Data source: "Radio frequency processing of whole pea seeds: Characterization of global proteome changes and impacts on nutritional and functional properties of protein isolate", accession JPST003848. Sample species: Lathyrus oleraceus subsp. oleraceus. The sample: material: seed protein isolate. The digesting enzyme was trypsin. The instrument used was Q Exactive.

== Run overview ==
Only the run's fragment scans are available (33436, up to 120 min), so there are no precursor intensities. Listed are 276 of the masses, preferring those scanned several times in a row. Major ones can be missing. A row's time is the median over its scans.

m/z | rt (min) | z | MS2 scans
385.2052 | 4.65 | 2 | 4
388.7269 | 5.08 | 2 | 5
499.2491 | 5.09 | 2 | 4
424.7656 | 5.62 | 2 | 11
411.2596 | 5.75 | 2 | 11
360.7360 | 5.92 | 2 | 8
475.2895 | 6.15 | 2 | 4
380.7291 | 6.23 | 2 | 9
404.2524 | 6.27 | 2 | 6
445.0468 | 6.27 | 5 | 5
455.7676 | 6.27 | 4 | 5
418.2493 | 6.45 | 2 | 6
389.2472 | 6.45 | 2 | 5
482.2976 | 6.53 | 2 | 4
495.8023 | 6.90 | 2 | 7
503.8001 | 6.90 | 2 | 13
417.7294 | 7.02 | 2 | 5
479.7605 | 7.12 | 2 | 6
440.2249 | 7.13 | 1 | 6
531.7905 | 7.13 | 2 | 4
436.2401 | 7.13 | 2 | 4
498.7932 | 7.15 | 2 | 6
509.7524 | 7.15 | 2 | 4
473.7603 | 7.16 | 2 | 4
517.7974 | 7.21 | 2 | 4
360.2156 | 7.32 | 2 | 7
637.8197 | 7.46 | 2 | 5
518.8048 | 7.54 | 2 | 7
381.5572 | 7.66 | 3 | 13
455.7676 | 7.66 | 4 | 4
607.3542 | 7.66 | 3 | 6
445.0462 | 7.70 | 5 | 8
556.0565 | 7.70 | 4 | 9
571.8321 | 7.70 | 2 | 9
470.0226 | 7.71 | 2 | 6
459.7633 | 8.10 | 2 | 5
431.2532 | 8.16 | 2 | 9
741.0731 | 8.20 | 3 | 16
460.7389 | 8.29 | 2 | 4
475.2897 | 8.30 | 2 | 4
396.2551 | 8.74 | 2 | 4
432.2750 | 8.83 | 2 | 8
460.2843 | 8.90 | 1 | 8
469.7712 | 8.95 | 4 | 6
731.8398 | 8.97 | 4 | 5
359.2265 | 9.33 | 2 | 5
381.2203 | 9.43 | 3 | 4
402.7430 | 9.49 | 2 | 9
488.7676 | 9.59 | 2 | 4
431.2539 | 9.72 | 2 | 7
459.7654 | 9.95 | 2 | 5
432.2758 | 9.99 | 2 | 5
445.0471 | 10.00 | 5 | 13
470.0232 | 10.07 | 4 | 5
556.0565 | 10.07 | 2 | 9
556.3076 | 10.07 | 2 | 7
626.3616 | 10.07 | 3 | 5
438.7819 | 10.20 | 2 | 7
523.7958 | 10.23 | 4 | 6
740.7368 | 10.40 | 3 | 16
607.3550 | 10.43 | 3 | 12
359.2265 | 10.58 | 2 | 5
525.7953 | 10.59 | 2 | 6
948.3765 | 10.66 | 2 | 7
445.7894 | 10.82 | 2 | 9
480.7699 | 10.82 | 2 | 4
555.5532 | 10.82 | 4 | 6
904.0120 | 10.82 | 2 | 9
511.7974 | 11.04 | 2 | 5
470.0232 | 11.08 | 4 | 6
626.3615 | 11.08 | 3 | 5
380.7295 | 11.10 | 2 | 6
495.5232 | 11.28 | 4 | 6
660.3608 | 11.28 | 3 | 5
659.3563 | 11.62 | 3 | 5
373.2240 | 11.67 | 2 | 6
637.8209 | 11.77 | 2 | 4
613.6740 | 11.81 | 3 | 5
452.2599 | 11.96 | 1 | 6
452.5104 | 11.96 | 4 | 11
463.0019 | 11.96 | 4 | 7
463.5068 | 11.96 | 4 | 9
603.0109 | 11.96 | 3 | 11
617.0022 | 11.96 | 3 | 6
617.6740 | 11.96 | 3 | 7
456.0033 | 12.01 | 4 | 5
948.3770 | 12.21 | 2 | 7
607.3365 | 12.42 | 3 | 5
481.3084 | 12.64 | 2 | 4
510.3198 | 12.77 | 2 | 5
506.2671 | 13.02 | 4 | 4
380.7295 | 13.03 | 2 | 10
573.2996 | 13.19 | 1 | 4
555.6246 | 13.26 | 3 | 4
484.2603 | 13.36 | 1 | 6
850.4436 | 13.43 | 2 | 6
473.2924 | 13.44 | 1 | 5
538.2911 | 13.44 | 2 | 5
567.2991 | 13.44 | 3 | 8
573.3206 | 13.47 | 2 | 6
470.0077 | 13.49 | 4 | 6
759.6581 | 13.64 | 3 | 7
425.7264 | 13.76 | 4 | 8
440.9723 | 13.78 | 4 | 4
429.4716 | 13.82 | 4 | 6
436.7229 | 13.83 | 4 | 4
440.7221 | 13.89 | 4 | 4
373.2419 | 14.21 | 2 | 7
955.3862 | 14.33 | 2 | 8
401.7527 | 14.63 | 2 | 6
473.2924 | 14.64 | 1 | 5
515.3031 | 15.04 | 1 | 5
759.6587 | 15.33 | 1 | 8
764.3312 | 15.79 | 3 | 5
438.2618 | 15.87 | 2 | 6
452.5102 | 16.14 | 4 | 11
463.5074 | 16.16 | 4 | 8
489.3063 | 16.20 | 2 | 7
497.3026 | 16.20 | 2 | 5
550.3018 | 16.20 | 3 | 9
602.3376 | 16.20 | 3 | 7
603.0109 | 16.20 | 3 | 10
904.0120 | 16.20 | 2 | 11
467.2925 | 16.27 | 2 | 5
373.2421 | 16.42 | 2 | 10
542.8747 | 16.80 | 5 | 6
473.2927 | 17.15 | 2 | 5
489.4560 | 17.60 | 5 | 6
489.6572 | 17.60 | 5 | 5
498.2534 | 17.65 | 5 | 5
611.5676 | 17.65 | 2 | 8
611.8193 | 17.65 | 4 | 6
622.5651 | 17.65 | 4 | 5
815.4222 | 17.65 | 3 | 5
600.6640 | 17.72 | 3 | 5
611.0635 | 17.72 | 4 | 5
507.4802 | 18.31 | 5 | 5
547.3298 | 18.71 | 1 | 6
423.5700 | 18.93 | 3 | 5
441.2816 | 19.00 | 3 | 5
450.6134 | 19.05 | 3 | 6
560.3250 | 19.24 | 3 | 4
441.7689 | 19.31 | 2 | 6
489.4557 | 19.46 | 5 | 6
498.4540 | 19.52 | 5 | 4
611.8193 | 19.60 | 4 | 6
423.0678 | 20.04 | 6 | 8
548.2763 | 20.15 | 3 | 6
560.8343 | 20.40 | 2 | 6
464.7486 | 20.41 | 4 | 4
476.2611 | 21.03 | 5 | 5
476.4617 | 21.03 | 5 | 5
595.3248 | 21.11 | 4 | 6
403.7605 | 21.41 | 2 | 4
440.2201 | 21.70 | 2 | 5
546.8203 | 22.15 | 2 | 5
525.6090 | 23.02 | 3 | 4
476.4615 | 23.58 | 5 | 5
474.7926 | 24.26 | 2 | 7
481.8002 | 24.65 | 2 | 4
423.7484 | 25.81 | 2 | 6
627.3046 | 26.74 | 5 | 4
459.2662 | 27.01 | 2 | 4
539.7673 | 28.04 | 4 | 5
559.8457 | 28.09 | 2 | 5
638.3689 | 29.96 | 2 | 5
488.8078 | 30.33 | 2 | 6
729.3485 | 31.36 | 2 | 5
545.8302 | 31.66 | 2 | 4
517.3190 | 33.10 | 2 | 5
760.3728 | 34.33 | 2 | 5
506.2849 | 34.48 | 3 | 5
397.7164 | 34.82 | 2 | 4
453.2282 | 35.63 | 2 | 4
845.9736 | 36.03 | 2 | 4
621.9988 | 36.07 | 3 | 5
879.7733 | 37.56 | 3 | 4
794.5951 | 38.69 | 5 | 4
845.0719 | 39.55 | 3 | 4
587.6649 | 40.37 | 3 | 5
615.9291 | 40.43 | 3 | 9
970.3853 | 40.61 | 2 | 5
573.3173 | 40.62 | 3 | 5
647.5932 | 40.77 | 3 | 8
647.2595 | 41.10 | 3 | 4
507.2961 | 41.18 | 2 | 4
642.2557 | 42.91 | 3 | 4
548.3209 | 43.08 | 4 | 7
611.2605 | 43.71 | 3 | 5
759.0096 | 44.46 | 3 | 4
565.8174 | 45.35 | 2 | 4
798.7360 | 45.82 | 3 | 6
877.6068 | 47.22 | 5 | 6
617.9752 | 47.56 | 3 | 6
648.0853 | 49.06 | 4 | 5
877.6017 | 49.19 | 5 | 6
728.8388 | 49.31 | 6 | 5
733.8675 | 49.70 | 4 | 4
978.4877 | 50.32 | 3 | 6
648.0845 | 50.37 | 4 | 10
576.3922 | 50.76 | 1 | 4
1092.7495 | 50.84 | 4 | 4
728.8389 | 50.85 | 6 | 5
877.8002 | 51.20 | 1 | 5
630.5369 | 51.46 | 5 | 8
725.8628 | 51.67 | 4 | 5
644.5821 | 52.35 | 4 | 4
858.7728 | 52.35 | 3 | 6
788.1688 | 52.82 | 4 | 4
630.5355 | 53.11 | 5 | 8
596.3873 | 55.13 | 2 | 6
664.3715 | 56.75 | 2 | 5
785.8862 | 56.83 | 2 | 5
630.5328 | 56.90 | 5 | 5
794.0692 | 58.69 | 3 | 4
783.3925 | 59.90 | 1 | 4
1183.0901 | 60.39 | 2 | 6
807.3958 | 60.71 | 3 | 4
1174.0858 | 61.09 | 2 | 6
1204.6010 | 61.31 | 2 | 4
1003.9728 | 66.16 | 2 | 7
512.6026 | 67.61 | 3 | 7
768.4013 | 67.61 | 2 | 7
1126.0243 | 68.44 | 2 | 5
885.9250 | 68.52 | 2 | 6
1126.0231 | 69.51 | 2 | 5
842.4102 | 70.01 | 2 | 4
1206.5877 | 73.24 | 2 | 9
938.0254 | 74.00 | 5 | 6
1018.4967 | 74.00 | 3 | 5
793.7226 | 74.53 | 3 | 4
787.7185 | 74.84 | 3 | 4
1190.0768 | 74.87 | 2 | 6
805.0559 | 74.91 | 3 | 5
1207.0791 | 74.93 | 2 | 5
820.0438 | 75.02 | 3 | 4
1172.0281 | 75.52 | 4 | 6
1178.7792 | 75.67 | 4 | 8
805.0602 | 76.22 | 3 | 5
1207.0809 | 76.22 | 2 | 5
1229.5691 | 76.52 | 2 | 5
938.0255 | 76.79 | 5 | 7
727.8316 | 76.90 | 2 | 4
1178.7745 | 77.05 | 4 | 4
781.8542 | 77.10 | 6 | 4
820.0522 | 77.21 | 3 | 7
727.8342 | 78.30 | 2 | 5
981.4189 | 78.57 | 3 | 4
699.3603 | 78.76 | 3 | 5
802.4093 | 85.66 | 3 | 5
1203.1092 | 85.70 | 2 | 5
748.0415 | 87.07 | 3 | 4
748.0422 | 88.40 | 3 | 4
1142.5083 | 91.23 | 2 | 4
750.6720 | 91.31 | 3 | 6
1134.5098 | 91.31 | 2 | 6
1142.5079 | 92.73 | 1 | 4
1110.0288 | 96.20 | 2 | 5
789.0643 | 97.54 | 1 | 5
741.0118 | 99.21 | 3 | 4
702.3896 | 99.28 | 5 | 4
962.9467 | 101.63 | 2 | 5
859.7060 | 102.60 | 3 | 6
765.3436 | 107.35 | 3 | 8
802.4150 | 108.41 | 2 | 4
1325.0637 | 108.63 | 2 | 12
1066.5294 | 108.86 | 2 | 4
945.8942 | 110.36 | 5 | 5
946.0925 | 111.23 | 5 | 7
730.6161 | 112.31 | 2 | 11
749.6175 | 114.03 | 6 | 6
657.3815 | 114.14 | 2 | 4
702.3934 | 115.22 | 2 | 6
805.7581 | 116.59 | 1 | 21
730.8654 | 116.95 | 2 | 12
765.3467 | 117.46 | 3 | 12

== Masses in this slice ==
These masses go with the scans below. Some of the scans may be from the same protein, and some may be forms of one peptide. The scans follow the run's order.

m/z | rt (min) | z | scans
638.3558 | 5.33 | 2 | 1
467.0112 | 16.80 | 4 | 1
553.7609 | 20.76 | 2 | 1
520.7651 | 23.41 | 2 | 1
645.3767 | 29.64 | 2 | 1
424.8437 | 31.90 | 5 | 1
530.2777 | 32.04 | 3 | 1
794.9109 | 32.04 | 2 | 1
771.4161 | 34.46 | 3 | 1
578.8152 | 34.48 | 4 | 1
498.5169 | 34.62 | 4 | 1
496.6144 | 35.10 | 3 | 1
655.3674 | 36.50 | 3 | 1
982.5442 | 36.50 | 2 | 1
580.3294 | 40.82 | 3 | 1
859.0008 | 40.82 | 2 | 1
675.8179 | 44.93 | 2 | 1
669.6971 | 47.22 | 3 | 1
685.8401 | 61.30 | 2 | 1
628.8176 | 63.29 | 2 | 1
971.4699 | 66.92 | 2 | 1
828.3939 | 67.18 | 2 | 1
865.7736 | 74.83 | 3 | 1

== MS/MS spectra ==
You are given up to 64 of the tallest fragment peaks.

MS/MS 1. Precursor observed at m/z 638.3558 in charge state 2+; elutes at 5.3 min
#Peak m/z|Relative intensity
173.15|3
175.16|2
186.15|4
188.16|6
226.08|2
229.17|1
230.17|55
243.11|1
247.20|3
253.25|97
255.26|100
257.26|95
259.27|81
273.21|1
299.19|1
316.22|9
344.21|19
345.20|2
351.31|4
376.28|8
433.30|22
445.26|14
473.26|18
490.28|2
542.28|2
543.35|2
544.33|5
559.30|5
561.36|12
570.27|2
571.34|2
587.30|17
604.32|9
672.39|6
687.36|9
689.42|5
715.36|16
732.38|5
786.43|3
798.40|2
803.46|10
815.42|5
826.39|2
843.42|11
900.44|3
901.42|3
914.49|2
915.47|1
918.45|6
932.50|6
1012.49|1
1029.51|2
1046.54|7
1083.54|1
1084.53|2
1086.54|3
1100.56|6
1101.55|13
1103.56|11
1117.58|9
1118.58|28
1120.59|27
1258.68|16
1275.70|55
Best match: (+229.16)-NENQQGK(+229.16)
P(correct): 99%
What each peak is: 376.28 y1, 433.30 y2, 561.36 y3, 689.42 y4, 803.46 y5, 932.50 y6, 344.21 b1, 473.26 b2, 587.30 b3, 715.36 b4, 843.42 b5, 900.44 b6, 543.35 y3-H2O, 544.33 y3-NH3, 672.39 y4-NH3, 786.43 y5-NH3, 914.49 y6-H2O, 915.47 y6-NH3, 570.27 b3-NH3, 826.39 b5-NH3, 316.22 a1, 445.26 a2, 559.30 a3, 687.36 a4, 815.42 a5, 1275.70 parent, 230.17 tag ion

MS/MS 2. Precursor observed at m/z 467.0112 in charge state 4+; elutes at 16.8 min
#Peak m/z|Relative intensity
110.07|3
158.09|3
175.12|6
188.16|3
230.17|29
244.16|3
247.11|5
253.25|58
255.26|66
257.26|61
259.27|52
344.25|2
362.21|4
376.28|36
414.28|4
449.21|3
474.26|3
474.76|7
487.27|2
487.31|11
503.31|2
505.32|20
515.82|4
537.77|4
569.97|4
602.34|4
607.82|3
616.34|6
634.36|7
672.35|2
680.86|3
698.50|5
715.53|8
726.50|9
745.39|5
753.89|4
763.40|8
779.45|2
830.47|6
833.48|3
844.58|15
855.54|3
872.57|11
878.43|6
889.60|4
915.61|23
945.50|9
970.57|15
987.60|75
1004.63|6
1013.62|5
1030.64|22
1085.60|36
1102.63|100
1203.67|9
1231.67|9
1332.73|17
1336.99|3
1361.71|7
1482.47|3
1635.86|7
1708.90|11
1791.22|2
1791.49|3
Best match: (+229.16)-RK(+229.16)EDDEEEK(+229.16)
P(correct): 99%
What each peak is: 376.28 y1, 505.32 y2, 634.36 y3, 763.40 y4, 878.43 y5, 872.57 b3, 987.60 b4, 1102.63 b5, 1231.67 b6, 680.86 b7^2+, 745.39 b8^2+, 487.31 y2-H2O, 244.16 y2-H2O^2+, 726.50 b2-NH3, 855.54 b3-NH3, 970.57 b4-NH3, 1085.60 b5-NH3, 607.82 b6-NH3^2+, 672.35 b7-NH3^2+, 715.53 a2, 844.58 a3, 1203.67 a6, 230.17 tag ion

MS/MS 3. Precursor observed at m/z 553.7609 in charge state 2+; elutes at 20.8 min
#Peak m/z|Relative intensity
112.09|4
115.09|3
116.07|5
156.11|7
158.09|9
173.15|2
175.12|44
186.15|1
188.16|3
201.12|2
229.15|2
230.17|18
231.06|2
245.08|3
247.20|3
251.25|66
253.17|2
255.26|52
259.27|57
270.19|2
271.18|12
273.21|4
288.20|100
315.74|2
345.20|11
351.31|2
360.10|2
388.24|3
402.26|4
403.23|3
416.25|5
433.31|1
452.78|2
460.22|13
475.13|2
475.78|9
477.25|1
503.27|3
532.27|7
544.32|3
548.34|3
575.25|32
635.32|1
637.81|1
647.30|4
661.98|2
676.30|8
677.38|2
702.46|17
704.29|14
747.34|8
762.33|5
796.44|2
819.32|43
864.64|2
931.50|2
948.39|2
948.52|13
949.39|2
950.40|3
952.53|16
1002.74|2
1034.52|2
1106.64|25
Best match: (+229.16)-DDDEDLR
P(correct): 99%
What each peak is: 175.12 y1, 288.20 y2, 403.23 y3, 532.27 y4, 647.30 y5, 762.33 y6, 345.20 b1, 460.22 b2, 575.25 b3, 704.29 b4, 819.32 b5, 158.09 y1-NH3, 270.19 y2-H2O, 271.18 y2-NH3, 676.30 a4, 231.06 internal-DD, 245.08 internal-DE, 360.10 internal-DDE, 475.13 internal-DDED, 112.09 immonium R-NH3, 230.17 tag ion

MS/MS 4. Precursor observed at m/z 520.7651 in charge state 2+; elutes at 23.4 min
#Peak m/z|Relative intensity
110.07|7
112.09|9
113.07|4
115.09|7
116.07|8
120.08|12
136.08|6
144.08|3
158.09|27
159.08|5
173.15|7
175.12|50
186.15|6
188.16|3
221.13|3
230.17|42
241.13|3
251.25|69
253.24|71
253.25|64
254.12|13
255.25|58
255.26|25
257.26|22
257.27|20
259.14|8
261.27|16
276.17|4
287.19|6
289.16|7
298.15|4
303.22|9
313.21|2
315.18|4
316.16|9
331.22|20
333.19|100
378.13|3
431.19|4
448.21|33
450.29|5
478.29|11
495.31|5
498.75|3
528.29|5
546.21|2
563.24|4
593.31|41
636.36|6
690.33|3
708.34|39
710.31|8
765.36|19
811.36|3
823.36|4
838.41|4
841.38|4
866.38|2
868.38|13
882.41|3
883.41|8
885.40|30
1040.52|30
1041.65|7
Best match: (+229.16)-TFDDGTR
P(correct): 99%
What each peak is: 175.12 y1, 276.17 y2, 333.19 y3, 448.21 y4, 563.24 y5, 710.31 y6, 331.22 b1, 478.29 b2, 593.31 b3, 708.34 b4, 765.36 b5, 158.09 y1-NH3, 259.14 y2-NH3, 315.18 y3-H2O, 316.16 y3-NH3, 431.19 y4-NH3, 546.21 y5-NH3, 690.33 b4-H2O, 303.22 a1, 450.29 a2, 1040.52 parent, 159.08 internal-GT, 378.13 internal-FDD, 112.09 immonium R-NH3, 120.08 immonium F, 230.17 tag ion

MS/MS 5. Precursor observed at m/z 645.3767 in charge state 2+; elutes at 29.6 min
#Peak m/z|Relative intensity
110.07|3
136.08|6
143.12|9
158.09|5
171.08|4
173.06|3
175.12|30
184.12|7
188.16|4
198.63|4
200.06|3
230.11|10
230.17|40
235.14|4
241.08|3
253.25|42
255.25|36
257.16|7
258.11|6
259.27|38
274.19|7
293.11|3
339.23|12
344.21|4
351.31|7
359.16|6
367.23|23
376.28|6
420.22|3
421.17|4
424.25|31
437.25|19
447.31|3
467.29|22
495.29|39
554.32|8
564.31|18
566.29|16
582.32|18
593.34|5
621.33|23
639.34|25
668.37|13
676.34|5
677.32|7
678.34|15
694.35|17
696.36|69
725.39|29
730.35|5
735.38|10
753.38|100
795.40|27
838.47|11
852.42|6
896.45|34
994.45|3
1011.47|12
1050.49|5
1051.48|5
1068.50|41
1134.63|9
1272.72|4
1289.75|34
Best match: (+229.16)-NQEEIAK(+229.16)
P(correct): 90%
What each peak is: 376.28 y1, 447.31 y2, 344.21 b1, 730.35 b4, 1289.75 parent, 230.17 tag ion

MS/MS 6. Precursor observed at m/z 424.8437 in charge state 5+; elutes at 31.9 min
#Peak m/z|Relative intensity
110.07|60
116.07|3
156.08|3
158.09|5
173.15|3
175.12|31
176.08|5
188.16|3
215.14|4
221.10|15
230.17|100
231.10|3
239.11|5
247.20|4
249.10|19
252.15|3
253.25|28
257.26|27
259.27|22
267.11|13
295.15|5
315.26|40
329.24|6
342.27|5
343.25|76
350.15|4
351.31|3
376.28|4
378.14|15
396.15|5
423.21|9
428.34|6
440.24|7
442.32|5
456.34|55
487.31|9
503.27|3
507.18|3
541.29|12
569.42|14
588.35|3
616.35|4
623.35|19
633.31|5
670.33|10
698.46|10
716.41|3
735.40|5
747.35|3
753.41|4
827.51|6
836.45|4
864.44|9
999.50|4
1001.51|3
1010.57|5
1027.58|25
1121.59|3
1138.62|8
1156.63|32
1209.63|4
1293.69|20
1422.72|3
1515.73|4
Best match: (+229.16)-ILLEEHEK(+229.16)ETQHR
P(correct): 99%
What each peak is: 175.12 y1, 440.24 y3, 541.29 y4, 670.33 y5, 1027.58 y6, 1156.63 y7, 1293.69 y8, 1422.72 y9, 343.25 b1, 456.34 b2, 569.42 b3, 698.46 b4, 827.51 b5, 158.09 y1-NH3, 295.15 y2-NH3, 423.21 y3-NH3, 1010.57 y6-NH3, 1138.62 y7-H2O, 315.26 a1, 428.34 a2, 231.10 internal-ET, 239.11 internal-EH-CO, 249.10 internal-EH-H2O, 267.11 internal-EH, 378.14 internal-EEH-H2O, 396.15 internal-EEH, 487.31 internal-EK(+229.16), 588.35 internal-K(+229.16)ET, 616.35 internal-EK(+229.16)E, 716.41 internal-K(+229.16)ETQ, 753.41 internal-EHEK(+229.16), 110.07 immonium H, 230.17 tag ion

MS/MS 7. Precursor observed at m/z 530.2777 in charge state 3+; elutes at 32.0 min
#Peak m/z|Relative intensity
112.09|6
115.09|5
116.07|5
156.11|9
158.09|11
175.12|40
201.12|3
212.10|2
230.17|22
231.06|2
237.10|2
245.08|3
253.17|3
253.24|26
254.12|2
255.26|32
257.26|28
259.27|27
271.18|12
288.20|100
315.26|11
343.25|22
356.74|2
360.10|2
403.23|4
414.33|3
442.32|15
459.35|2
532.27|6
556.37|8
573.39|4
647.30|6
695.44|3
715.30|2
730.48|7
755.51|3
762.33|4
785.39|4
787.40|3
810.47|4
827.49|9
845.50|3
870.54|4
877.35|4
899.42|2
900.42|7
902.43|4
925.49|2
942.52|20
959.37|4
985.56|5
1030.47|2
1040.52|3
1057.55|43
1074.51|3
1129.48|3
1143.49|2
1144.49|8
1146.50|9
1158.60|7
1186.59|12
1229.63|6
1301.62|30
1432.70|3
Relative to scan 3, the neutral mass is about 482.30 Da heavier. Recurring here: that scan's y1, y2, y3, y4, y5 and y6. Moved by the same mass: that scan's b1 to 827.49 (b5 here), b2 to 942.52 (b6 here), b3 to 1057.55 (b7 here), b4 to 1186.59 (b8 here), b5 to 1301.62 (b9 here).
Best match: (+229.16)-LVNRDDDEDLR
P(correct): 99%
What each peak is: 175.12 y1, 288.20 y2, 403.23 y3, 532.27 y4, 647.30 y5, 762.33 y6, 877.35 y7, 343.25 b1, 442.32 b2, 556.37 b3, 356.74 b4^2+, 827.49 b5, 942.52 b6, 1057.55 b7, 1186.59 b8, 1301.62 b9, 158.09 y1-NH3, 271.18 y2-NH3, 695.44 b4-NH3, 810.47 b5-NH3, 925.49 b6-NH3, 1040.52 b7-NH3, 315.26 a1, 414.33 a2, 1158.60 a8, 231.06 internal-DD, 245.08 internal-DE, 360.10 internal-DDE, 112.09 immonium R-NH3, 230.17 tag ion

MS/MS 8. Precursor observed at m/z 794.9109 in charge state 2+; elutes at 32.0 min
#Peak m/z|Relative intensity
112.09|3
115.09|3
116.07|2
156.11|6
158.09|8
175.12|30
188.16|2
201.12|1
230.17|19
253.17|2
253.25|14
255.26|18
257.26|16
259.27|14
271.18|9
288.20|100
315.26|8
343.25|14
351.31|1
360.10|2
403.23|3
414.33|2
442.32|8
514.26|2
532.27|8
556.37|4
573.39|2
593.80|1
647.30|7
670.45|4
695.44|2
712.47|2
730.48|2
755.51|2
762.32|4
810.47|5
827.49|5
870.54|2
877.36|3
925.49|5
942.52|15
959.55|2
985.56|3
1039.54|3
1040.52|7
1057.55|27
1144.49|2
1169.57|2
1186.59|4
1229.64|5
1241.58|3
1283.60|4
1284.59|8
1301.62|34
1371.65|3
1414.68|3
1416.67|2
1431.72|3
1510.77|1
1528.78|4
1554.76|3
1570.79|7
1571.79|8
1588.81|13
The same neutral mass as scan 7, in a different charge state and at about the same time. Shared peaks include scan 7's b9, y1, y2, y3, y4, y5, y6 and y7.
Best match: (+229.16)-LVNRDDDEDLR
P(correct): 99%
What each peak is: 175.12 y1, 288.20 y2, 403.23 y3, 532.27 y4, 647.30 y5, 762.32 y6, 877.36 y7, 343.25 b1, 442.32 b2, 556.37 b3, 712.47 b4, 827.49 b5, 942.52 b6, 1057.55 b7, 1186.59 b8, 593.80 b8^2+, 1301.62 b9, 158.09 y1-NH3, 271.18 y2-NH3, 514.26 y4-H2O, 695.44 b4-NH3, 810.47 b5-NH3, 925.49 b6-NH3, 1039.54 b7-H2O, 1040.52 b7-NH3, 1169.57 b8-NH3, 1283.60 b9-H2O, 1284.59 b9-NH3, 315.26 a1, 414.33 a2, 1588.81 parent, 360.10 internal-DDE, 112.09 immonium R-NH3, 230.17 tag ion

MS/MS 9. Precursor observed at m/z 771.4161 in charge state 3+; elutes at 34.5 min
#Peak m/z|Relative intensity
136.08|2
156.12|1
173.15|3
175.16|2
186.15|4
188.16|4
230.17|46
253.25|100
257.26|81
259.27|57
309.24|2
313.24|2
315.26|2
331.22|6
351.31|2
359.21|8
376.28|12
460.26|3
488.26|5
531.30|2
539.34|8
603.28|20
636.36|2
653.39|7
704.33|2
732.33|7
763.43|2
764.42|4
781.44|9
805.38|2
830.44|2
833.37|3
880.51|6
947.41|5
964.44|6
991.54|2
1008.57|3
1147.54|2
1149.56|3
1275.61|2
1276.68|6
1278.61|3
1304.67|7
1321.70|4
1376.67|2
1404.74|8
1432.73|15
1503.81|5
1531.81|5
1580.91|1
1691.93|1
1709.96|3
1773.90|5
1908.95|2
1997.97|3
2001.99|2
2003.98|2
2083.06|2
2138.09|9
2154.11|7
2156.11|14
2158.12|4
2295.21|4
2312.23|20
Best match: (+229.16)-EEDETNK(+229.16)QVQNYK(+229.16)
P(correct): 99%
What each peak is: 376.28 y1, 539.34 y2, 653.39 y3, 781.44 y4, 880.51 y5, 1008.57 y6, 1580.91 y9, 1709.96 y10, 359.21 b1, 488.26 b2, 603.28 b3, 732.33 b4, 833.37 b5, 947.41 b6, 1304.67 b7, 1432.73 b8, 1531.81 b9, 830.44 b10^2+, 1773.90 b11, 636.36 y3-NH3, 763.43 y4-H2O, 764.42 y4-NH3, 991.54 y6-NH3, 1691.93 y10-H2O, 331.22 a1, 460.26 a2, 704.33 a4, 805.38 a5, 1276.68 a7, 1404.74 a8, 1503.81 a9, 2312.23 parent, 136.08 immonium Y, 230.17 tag ion

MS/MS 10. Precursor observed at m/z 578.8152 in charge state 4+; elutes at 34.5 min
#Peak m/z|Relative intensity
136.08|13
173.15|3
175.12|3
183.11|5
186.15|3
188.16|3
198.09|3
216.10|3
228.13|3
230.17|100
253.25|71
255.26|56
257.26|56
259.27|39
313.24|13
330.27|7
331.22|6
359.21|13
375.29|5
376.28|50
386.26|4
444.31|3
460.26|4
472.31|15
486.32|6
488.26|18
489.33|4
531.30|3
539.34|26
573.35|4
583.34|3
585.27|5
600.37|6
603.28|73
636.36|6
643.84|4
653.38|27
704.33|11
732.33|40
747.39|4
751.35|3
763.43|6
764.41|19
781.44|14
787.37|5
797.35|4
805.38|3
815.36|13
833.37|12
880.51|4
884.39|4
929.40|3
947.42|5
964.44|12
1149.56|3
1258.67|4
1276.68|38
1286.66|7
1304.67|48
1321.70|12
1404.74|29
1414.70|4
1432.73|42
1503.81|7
Same neutral mass as scan 9, in a different charge state and at about the same time. Recurring here: that scan's b6, b7, b8, y1, y2, y3, y4 and y5.
Best match: (+229.16)-EEDETNK(+229.16)QVQNYK(+229.16)
P(correct): 99%
What each peak is: 376.28 y1, 539.34 y2, 653.38 y3, 781.44 y4, 880.51 y5, 359.21 b1, 488.26 b2, 603.28 b3, 732.33 b4, 833.37 b5, 947.42 b6, 1304.67 b7, 1432.73 b8, 636.36 y3-NH3, 763.43 y4-H2O, 764.41 y4-NH3, 585.27 b3-H2O, 815.36 b5-H2O, 929.40 b6-H2O, 1286.66 b7-H2O, 643.84 b7-H2O^2+, 331.22 a1, 460.26 a2, 704.33 a4, 805.38 a5, 1276.68 a7, 1404.74 a8, 198.09 internal-TN-H2O, 216.10 internal-TN, 228.13 internal-QV, 444.31 internal-NK(+229.16)-CO, 472.31 internal-NK(+229.16), 486.32 internal-K(+229.16)Q, 573.35 internal-TNK(+229.16), 600.37 internal-NK(+229.16)Q, 136.08 immonium Y, 230.17 tag ion

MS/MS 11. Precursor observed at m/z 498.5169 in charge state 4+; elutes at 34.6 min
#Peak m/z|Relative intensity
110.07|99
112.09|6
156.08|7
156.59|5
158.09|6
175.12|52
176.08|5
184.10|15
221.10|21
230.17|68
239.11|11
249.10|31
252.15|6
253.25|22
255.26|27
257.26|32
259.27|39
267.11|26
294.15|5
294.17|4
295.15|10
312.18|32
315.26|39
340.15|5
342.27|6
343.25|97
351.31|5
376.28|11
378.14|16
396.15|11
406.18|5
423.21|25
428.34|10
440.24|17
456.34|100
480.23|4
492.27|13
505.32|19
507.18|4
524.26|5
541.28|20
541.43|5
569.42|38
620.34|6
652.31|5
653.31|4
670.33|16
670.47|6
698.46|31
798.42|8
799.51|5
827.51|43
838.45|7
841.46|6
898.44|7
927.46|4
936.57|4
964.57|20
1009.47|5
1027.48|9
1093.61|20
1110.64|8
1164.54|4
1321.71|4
Relative to scan 6, this peptide measures about 129.14 Da lighter. Shared peaks include scan 6's b2, b3, b4, b5, y1, y3, y4 and y5. Shifted by that mass: scan 6's y6 to 898.44, y7 to 1027.48, y8 to 1164.54.
Best match: (+229.16)-ILLEEHEK(+100.02)ETQHR
P(correct): 90%
What each peak is: 175.12 y1, 312.18 y2, 156.59 y2^2+, 440.24 y3, 541.28 y4, 670.33 y5, 898.44 y6, 1027.48 y7, 1164.54 y8, 343.25 b1, 456.34 b2, 569.42 b3, 698.46 b4, 827.51 b5, 964.57 b6, 1093.61 b7, 1321.71 b8, 158.09 y1-NH3, 294.17 y2-H2O, 295.15 y2-NH3, 423.21 y3-NH3, 524.26 y4-NH3, 652.31 y5-H2O, 653.31 y5-NH3, 1009.47 y7-H2O, 315.26 a1, 428.34 a2, 541.43 a3, 670.47 a4, 799.51 a5, 936.57 a6, 239.11 internal-EH-CO, 249.10 internal-EH-H2O, 267.11 internal-EH, 378.14 internal-EEH-H2O, 396.15 internal-EEH, 110.07 immonium H, 112.09 immonium R-NH3, 230.17 tag ion

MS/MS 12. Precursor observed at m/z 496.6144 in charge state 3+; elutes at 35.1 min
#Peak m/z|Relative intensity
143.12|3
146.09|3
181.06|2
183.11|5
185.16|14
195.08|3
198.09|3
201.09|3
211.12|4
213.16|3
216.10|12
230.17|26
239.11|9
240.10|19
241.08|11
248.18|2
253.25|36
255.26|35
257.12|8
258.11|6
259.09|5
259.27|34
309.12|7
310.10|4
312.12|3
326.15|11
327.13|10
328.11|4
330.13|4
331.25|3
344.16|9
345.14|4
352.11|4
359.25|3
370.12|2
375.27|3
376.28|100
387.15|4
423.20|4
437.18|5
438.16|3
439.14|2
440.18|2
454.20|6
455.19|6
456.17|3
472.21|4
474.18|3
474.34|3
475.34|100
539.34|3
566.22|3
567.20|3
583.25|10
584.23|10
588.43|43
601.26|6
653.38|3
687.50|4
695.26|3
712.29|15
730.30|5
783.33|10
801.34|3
Best match: QQSQEEAVIVK(+229.16)
P(correct): 99%
What each peak is: 376.28 y1, 475.34 y2, 588.43 y3, 687.50 y4, 257.12 b2, 344.16 b3, 472.21 b4, 601.26 b5, 730.30 b6, 801.34 b7, 359.25 y1-NH3, 239.11 b2-H2O, 240.10 b2-NH3, 326.15 b3-H2O, 327.13 b3-NH3, 454.20 b4-H2O, 455.19 b4-NH3, 583.25 b5-H2O, 584.23 b5-NH3, 712.29 b6-H2O, 783.33 b7-H2O, 185.16 internal-VI-CO, 198.09 internal-QS-H2O, 201.09 internal-EA, 213.16 internal-VI, 216.10 internal-QS, 241.08 internal-EE-H2O, 258.11 internal-QE, 259.09 internal-EE, 312.12 internal-EEA-H2O, 330.13 internal-EEA, 345.14 internal-SQE, 387.15 internal-QEE, 474.18 internal-SQEE, 230.17 tag ion

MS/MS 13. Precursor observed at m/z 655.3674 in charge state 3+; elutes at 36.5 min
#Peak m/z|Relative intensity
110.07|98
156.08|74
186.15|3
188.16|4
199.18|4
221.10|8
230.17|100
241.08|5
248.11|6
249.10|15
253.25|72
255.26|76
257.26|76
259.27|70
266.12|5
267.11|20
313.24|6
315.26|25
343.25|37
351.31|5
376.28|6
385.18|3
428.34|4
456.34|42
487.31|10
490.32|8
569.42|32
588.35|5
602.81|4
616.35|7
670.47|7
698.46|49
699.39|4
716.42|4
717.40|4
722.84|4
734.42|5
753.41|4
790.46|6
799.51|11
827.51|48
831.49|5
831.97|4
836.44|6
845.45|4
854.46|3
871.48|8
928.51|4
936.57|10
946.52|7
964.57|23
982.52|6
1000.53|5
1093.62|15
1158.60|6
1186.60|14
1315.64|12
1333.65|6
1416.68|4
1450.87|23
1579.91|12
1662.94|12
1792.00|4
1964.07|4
Compared with scan 6, this peptide measures about 156.10 Da lighter. The peaks in common include scan 6's b1, b2, b3, b4 and b5. Moved by the same mass: scan 6's y4 to 385.18 (y3 here), y6 to 871.48 (y5 here), y7 to 1000.53 (y6 here).
Best match: (+229.16)-ILLEEHEK(+229.16)ETQH
P(correct): 99%
What each peak is: 156.08 y1, 385.18 y3, 871.48 y5, 1000.53 y6, 343.25 b1, 456.34 b2, 569.42 b3, 698.46 b4, 827.51 b5, 964.57 b6, 1093.62 b7, 1450.87 b8, 1579.91 b9, 790.46 b9^2+, 266.12 y2-H2O, 267.11 y2-NH3, 854.46 y5-NH3, 982.52 y6-H2O, 1662.94 b10-H2O, 831.97 b10-H2O^2+, 1792.00 b11-NH3, 315.26 a1, 428.34 a2, 670.47 a4, 799.51 a5, 936.57 a6, 1964.07 parent, 487.31 internal-EK(+229.16), 588.35 internal-K(+229.16)ET, 616.35 internal-EK(+229.16)E, 716.42 internal-K(+229.16)ETQ, 717.40 internal-EK(+229.16)ET, 753.41 internal-EHEK(+229.16), 110.07 immonium H, 230.17 tag ion

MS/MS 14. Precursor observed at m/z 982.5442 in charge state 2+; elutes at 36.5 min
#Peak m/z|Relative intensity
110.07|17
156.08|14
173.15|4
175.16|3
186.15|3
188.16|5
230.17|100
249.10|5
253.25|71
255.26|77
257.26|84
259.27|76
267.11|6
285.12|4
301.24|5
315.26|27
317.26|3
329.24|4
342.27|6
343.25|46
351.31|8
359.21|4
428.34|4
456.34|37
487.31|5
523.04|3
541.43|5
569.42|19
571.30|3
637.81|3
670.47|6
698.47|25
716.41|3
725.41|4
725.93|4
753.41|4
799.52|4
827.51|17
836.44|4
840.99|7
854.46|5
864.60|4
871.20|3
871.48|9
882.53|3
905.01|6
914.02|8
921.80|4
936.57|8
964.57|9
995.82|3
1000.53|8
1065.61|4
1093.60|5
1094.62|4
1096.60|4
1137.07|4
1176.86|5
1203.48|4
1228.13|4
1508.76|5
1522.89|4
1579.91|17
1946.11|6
Same neutral mass as scan 13, in a different charge state and at about the same time. Shared peaks include scan 13's b4, b5, b6, b7, b9, y1, y5 and y6.
Best match: (+229.16)-ILLEEHEK(+229.16)ETQH
P(correct): 99%
What each peak is: 156.08 y1, 871.48 y5, 1000.53 y6, 1508.76 y10, 343.25 b1, 456.34 b2, 569.42 b3, 698.47 b4, 827.51 b5, 964.57 b6, 1093.60 b7, 725.93 b8^2+, 1579.91 b9, 840.99 b10^2+, 905.01 b11^2+, 267.11 y2-NH3, 854.46 y5-NH3, 315.26 a1, 428.34 a2, 541.43 a3, 670.47 a4, 799.52 a5, 936.57 a6, 1065.61 a7, 716.41 internal-K(+229.16)ETQ, 753.41 internal-EHEK(+229.16), 110.07 immonium H, 230.17 tag ion

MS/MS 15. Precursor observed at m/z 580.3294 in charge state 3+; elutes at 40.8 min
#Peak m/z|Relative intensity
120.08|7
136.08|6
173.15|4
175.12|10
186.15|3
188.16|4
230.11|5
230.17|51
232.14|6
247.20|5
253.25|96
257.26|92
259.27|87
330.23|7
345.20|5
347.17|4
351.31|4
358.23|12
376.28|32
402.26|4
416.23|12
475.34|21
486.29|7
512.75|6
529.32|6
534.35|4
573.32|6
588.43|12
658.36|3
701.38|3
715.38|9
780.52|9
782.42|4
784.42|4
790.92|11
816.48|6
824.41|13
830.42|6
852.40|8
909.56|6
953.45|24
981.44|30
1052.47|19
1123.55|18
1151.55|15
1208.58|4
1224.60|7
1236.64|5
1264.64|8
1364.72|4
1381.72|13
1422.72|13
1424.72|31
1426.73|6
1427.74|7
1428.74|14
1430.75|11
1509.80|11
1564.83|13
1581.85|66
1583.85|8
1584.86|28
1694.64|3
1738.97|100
Relative to scan 12, the neutral mass is about 251.14 Da heavier. Recurring here: scan 12's y1, y2 and y3. Shifted by that mass: scan 12's b6 to 981.44, b7 to 1052.47.
Best match: (+229.16)-QQSQEEAVIVK(+229.16), carrying a sodium ion in place of a proton (+21.982 Da) at an undetermined site
P(correct): 90%
What each peak is: 376.28 y1, 475.34 y2, 588.43 y3, 909.56 y6, 358.23 b1, 486.29 b2, 573.32 b3, 701.38 b4, 830.42 b5, 981.44 b6, 1052.47 b7, 1151.55 b8, 1264.64 b9, 1364.72 y10-NH3, 330.23 a1, 953.45 a6, 1123.55 a8, 1236.64 a9, 1738.97 parent, 230.17 tag ion

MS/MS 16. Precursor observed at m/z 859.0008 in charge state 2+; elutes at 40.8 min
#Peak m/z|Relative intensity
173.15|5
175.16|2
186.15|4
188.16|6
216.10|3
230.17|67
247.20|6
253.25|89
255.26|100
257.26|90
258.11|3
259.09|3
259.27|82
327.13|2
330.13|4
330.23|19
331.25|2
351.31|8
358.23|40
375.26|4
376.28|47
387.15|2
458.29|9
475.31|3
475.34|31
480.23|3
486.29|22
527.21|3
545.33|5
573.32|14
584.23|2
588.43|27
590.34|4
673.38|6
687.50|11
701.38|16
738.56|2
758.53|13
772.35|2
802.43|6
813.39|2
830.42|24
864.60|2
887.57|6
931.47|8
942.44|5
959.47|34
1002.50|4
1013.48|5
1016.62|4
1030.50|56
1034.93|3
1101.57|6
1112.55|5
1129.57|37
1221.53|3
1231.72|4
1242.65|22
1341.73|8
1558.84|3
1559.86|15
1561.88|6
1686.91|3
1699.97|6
Against scan 12, the neutral mass is about 229.17 Da heavier. Recurring here: that scan's y1, y2, y3 and y4. Shifted by that mass: scan 12's b2 to 486.29, b3 to 573.32, b4 to 701.38, b5 to 830.42, b6 to 959.47.
Best match: (+229.16)-QQSQEEAVIVK(+229.16)
P(correct): 99%
What each peak is: 376.28 y1, 475.34 y2, 588.43 y3, 687.50 y4, 758.53 y5, 887.57 y6, 1016.62 y7, 358.23 b1, 486.29 b2, 573.32 b3, 701.38 b4, 830.42 b5, 959.47 b6, 1030.50 b7, 1129.57 b8, 1242.65 b9, 1341.73 b10, 813.39 b5-NH3, 942.44 b6-NH3, 1013.48 b7-NH3, 1112.55 b8-NH3, 330.23 a1, 458.29 a2, 545.33 a3, 673.38 a4, 802.43 a5, 931.47 a6, 1002.50 a7, 1101.57 a8, 216.10 internal-QS, 258.11 internal-QE, 259.09 internal-EE, 330.13 internal-EEA, 387.15 internal-QEE, 230.17 tag ion

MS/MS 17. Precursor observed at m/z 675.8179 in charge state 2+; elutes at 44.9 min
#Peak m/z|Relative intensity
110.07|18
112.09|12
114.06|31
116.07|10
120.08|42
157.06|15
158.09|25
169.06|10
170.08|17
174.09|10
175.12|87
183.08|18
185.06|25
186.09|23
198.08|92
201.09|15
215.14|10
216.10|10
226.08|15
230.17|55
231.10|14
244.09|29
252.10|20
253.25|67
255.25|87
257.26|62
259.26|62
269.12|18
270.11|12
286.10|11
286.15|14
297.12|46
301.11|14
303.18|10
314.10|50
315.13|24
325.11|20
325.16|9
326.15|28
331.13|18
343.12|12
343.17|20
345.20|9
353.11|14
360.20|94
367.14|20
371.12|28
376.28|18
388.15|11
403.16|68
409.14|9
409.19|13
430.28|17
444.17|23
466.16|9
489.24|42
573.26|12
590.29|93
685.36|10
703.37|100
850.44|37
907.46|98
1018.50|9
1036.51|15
Best match: (+42.01)-ASNEGFLTEGQR
P(correct): 99%
What each peak is: 175.12 y1, 303.18 y2, 360.20 y3, 489.24 y4, 590.29 y5, 703.37 y6, 850.44 y7, 907.46 y8, 1036.51 y9, 114.06 b1, 201.09 b2, 315.13 b3, 444.17 b4, 158.09 y1-NH3, 286.15 y2-NH3, 343.17 y3-NH3, 573.26 y5-NH3, 685.36 y6-H2O, 1018.50 y9-H2O, 183.08 b2-H2O, 297.12 b3-H2O, 186.09 internal-GQ, 215.14 internal-LT, 216.10 internal-NE-CO, 226.08 internal-NE-H2O, 231.10 internal-TE, 244.09 internal-NE, 301.11 internal-NEG, 331.13 internal-SNE, 388.15 internal-SNEG, 112.09 immonium R-NH3, 120.08 immonium F

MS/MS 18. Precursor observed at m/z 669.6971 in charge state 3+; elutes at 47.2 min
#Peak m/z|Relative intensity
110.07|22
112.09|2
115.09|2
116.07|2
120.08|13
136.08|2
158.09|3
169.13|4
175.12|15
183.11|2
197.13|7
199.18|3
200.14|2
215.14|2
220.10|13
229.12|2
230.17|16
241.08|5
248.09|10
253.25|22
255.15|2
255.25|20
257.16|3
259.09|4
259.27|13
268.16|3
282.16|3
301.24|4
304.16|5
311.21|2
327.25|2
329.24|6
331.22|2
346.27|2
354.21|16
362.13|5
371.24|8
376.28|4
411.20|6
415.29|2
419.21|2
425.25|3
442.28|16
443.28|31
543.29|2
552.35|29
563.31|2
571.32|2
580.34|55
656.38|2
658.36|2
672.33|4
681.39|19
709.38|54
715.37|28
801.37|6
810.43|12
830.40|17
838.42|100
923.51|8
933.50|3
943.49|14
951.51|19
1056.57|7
Best match: (+229.16)-VNHEELILDGSEAPVR
P(correct): 99%
What each peak is: 175.12 y1, 371.24 y3, 442.28 y4, 571.32 y5, 658.36 y6, 715.37 y7, 830.40 y8, 943.49 y9, 1056.57 y10, 329.24 b1, 443.28 b2, 580.34 b3, 709.38 b4, 838.42 b5, 951.51 b6, 158.09 y1-NH3, 257.16 y2-NH3, 354.21 y3-NH3, 425.25 y4-NH3, 563.31 b3-NH3, 282.16 b3-NH3^2+, 411.20 b5-NH3^2+, 933.50 b6-H2O, 301.24 a1, 415.29 a2, 552.35 a3, 681.39 a4, 810.43 a5, 923.51 a6, 169.13 internal-PV-CO, 197.13 internal-PV, 229.12 internal-LD, 241.08 internal-EE-H2O, 259.09 internal-EE, 268.16 internal-APV, 110.07 immonium H, 112.09 immonium R-NH3, 230.17 tag ion

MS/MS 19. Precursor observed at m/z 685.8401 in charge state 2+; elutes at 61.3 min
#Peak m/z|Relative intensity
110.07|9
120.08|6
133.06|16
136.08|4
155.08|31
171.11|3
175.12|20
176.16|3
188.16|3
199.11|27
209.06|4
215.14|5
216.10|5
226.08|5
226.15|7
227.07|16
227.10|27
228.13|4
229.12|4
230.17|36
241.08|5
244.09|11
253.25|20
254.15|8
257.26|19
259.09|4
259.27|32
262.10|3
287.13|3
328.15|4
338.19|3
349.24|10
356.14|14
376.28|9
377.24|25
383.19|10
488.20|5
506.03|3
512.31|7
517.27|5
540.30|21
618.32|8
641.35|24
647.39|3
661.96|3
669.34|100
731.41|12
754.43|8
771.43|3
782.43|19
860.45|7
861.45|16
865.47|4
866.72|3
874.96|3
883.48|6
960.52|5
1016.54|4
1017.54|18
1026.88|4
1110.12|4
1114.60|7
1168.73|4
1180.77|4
Best match: (+229.16)-FYEITPEEN
P(correct): 99%
What each peak is: 133.06 y1, 262.10 y2, 488.20 y4, 377.24 b1, 540.30 b2, 669.34 b3, 782.43 b4, 883.48 b5, 244.09 y2-H2O, 865.47 b5-H2O, 349.24 a1, 512.31 a2, 641.35 a3, 754.43 a4, 328.15 internal-TPE, 356.14 internal-PEE, 120.08 immonium F, 136.08 immonium Y, 230.17 tag ion

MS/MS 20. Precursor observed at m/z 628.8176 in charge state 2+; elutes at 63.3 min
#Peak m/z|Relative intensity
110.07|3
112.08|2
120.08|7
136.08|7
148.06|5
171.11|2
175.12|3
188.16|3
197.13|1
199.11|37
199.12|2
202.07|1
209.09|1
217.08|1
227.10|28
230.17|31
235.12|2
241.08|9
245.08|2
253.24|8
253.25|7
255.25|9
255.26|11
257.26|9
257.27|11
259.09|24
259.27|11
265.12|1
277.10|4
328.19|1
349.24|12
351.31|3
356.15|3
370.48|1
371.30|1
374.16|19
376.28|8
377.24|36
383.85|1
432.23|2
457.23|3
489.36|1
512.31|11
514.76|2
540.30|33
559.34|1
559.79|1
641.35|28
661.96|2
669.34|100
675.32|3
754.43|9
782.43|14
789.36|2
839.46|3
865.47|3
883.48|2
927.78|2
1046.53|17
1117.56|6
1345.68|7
Against scan 19, the neutral mass is about 114.05 Da lighter. The peaks in common include scan 19's b1, b2, b3, b4 and b5. Moved by the same mass: scan 19's y2 to 148.06 (y1 here), y4 to 374.16 (y3 here).
Best match: (+229.16)-FYEITPEE
P(correct): 99%
What each peak is: 148.06 y1, 277.10 y2, 374.16 y3, 377.24 b1, 540.30 b2, 669.34 b3, 782.43 b4, 883.48 b5, 259.09 y2-H2O, 356.15 y3-H2O, 865.47 b5-H2O, 349.24 a1, 512.31 a2, 641.35 a3, 754.43 a4, 171.11 internal-TP-CO, 199.11 internal-TP, 209.09 internal-PE-H2O, 227.10 internal-PE, 120.08 immonium F, 136.08 immonium Y, 230.17 tag ion

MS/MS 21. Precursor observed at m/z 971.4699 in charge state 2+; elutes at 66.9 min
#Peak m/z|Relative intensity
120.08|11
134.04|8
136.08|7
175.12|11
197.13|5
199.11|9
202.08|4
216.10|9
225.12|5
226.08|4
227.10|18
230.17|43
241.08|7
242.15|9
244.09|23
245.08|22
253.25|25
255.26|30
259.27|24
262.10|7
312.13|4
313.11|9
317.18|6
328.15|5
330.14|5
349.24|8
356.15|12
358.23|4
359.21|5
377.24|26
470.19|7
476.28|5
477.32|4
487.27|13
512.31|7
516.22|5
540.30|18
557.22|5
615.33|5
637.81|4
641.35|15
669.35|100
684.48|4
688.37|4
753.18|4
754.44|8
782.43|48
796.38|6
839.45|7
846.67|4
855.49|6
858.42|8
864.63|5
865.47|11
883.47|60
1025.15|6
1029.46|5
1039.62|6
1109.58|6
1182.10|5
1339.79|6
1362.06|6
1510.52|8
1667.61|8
Against scan 19, this peptide measures about 571.26 Da heavier. Shared peaks include that scan's b1, b2, b3, b4 and b5.
Best match: (+229.16)-FYEITPEENSQLQD
P(correct): 99%
What each peak is: 134.04 y1, 262.10 y2, 377.24 b1, 540.30 b2, 669.35 b3, 782.43 b4, 883.47 b5, 1109.58 b7, 244.09 y2-H2O, 245.08 y2-NH3, 865.47 b5-H2O, 349.24 a1, 512.31 a2, 641.35 a3, 754.44 a4, 855.49 a5, 199.11 internal-TP, 202.08 internal-NS, 216.10 internal-SQ, 227.10 internal-PE, 242.15 internal-QL, 312.13 internal-NSQ-H2O, 328.15 internal-TPE, 330.14 internal-NSQ, 356.15 internal-PEE, 470.19 internal-PEEN, 557.22 internal-PEENS, 120.08 immonium F, 136.08 immonium Y, 230.17 tag ion

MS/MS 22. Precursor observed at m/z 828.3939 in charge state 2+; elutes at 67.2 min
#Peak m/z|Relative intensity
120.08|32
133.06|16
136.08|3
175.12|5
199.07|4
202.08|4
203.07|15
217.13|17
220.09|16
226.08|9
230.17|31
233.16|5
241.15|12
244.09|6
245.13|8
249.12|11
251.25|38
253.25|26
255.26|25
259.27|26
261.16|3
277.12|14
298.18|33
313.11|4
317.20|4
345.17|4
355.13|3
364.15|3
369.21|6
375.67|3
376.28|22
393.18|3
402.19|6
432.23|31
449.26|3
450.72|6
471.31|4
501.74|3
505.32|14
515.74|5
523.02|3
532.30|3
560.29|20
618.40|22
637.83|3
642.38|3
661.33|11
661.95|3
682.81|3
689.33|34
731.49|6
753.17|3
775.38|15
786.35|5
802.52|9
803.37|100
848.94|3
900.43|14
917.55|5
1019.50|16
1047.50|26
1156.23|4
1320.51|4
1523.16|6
Best match: (+229.16)-SDQENPFIFESN
P(correct): 99%
What each peak is: 133.06 y1, 220.09 y2, 317.20 b1, 432.23 b2, 560.29 b3, 689.33 b4, 803.37 b5, 900.43 b6, 1047.50 b7, 202.08 y2-H2O, 203.07 y2-NH3, 786.35 b5-NH3, 532.30 a3, 661.33 a4, 775.38 a5, 1019.50 a7, 364.15 internal-FES, 120.08 immonium F, 230.17 tag ion

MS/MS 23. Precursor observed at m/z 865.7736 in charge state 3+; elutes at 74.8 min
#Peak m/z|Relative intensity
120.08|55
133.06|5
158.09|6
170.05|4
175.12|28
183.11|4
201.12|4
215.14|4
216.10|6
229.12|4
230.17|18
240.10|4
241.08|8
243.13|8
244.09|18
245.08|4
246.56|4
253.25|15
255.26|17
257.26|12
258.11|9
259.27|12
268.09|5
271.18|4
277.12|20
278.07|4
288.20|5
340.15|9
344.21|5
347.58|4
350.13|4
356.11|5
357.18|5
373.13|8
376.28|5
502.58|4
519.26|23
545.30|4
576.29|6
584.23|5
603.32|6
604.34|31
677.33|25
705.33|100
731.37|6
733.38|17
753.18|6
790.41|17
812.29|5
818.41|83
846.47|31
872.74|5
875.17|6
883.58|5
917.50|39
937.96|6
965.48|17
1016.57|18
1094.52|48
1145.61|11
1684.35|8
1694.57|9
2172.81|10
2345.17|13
Best match: (+229.16)-SSDGEIFEIDQEVALESQTIR
P(correct): 99%
What each peak is: 175.12 y1, 288.20 y2, 604.34 y5, 733.38 y6, 846.47 y7, 917.50 y8, 1016.57 y9, 1145.61 y10, 519.26 b3, 576.29 b4, 705.33 b5, 818.41 b6, 965.48 b7, 1094.52 b8, 158.09 y1-NH3, 271.18 y2-NH3, 677.33 a5, 790.41 a6, 201.12 internal-ID-CO, 215.14 internal-TI, 216.10 internal-SQ, 229.12 internal-ID, 240.10 internal-QE-H2O, 243.13 internal-EI, 244.09 internal-DQ, 258.11 internal-QE, 277.12 internal-FE, 357.18 internal-IDQ, 373.13 internal-DQE, 120.08 immonium F, 230.17 tag ion

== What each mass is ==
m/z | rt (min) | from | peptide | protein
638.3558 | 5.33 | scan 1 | (+229.16)-NENQQGK(+229.16) | Cupin type-1 domain-containing protein (A0A9D4X1R0)
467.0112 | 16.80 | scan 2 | (+229.16)-RK(+229.16)EDDEEEK(+229.16) | Cupin type-1 domain-containing protein (A0A9D4X1R0)
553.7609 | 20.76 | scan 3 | (+229.16)-DDDEDLR | Cupin type-1 domain-containing protein (A0A9D4X1R0)
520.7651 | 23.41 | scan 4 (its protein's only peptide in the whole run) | (+229.16)-TFDDGTR | RPL27 (rests on one peptide)
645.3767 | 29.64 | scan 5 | (+229.16)-NQEEIAK(+229.16) | tripeptidyl-peptidase II (A0A9D5BIU3)
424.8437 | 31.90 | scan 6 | (+229.16)-ILLEEHEK(+229.16)ETQHR | Cupin type-1 domain-containing protein (A0A9D4X1R0)
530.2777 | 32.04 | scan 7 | (+229.16)-LVNRDDDEDLR | Cupin type-1 domain-containing protein (A0A9D4X1R0)
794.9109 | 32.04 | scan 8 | (+229.16)-LVNRDDDEDLR | Cupin type-1 domain-containing protein (A0A9D4X1R0)
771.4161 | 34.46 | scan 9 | (+229.16)-EEDETNK(+229.16)QVQNYK(+229.16) | Cupin type-1 domain-containing protein (A0A9D4X1R0)
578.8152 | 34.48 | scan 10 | (+229.16)-EEDETNK(+229.16)QVQNYK(+229.16) | Cupin type-1 domain-containing protein (A0A9D4X1R0)
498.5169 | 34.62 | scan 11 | (+229.16)-ILLEEHEK(+100.02)ETQHR | Cupin type-1 domain-containing protein (A0A9D4X1R0)
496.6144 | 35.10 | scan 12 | QQSQEEAVIVK(+229.16) | Cupin type-1 domain-containing protein (A0A9D4X1R0)
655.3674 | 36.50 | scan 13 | (+229.16)-ILLEEHEK(+229.16)ETQH | Cupin type-1 domain-containing protein (A0A9D4X1R0)
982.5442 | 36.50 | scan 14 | (+229.16)-ILLEEHEK(+229.16)ETQH | Cupin type-1 domain-containing protein (A0A9D4X1R0)
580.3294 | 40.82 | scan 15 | (+229.16)-QQSQEEAVIVK(+229.16), carrying a sodium ion in place of a proton (+21.982 Da) at an undetermined site | Cupin type-1 domain-containing protein (A0A9D4X1R0)
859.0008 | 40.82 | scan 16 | (+229.16)-QQSQEEAVIVK(+229.16) | Cupin type-1 domain-containing protein (A0A9D4X1R0)
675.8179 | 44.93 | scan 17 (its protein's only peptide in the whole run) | (+42.01)-ASNEGFLTEGQR | Peptide chain release factor 1 (A0A9D5AQ11) (rests on one peptide)
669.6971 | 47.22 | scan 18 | (+229.16)-VNHEELILDGSEAPVR | tripeptidyl-peptidase II (A0A9D5BIU3)
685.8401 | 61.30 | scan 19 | (+229.16)-FYEITPEEN | Cupin type-1 domain-containing protein (A0A9D4X1R0)
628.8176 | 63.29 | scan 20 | (+229.16)-FYEITPEE | Cupin type-1 domain-containing protein (A0A9D4X1R0)
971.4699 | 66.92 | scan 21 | (+229.16)-FYEITPEENSQLQD | Cupin type-1 domain-containing protein (A0A9D4X1R0)
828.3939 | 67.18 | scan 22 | (+229.16)-SDQENPFIFESN | Cupin type-1 domain-containing protein (A0A9D4X1R0)
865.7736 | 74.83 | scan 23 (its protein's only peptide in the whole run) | (+229.16)-SSDGEIFEIDQEVALESQTIR | SKP1-like protein (A0A9D4VYN6) (rests on one peptide)

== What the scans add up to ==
- Scans 1, 2, 3, 6, 7, 8, 9, 10, 11, 12, 13, 14, 15, 16, 19, 20, 21 and 22: 12 peptides of Cupin type-1 domain-containing protein (KIW84_056028, A0A9D4X1R0). These scans cover residues 30-41, 135-145, 196-208, 216-226, 270-283, 327-342 and 344-356 of its 463 residues.
- Scans 5 and 18: 2 peptides of tripeptidyl-peptidase II (KIW84_012936, A0A9D5BIU3). These scans cover residues 190-196 and 824-839 of its 1338 residues.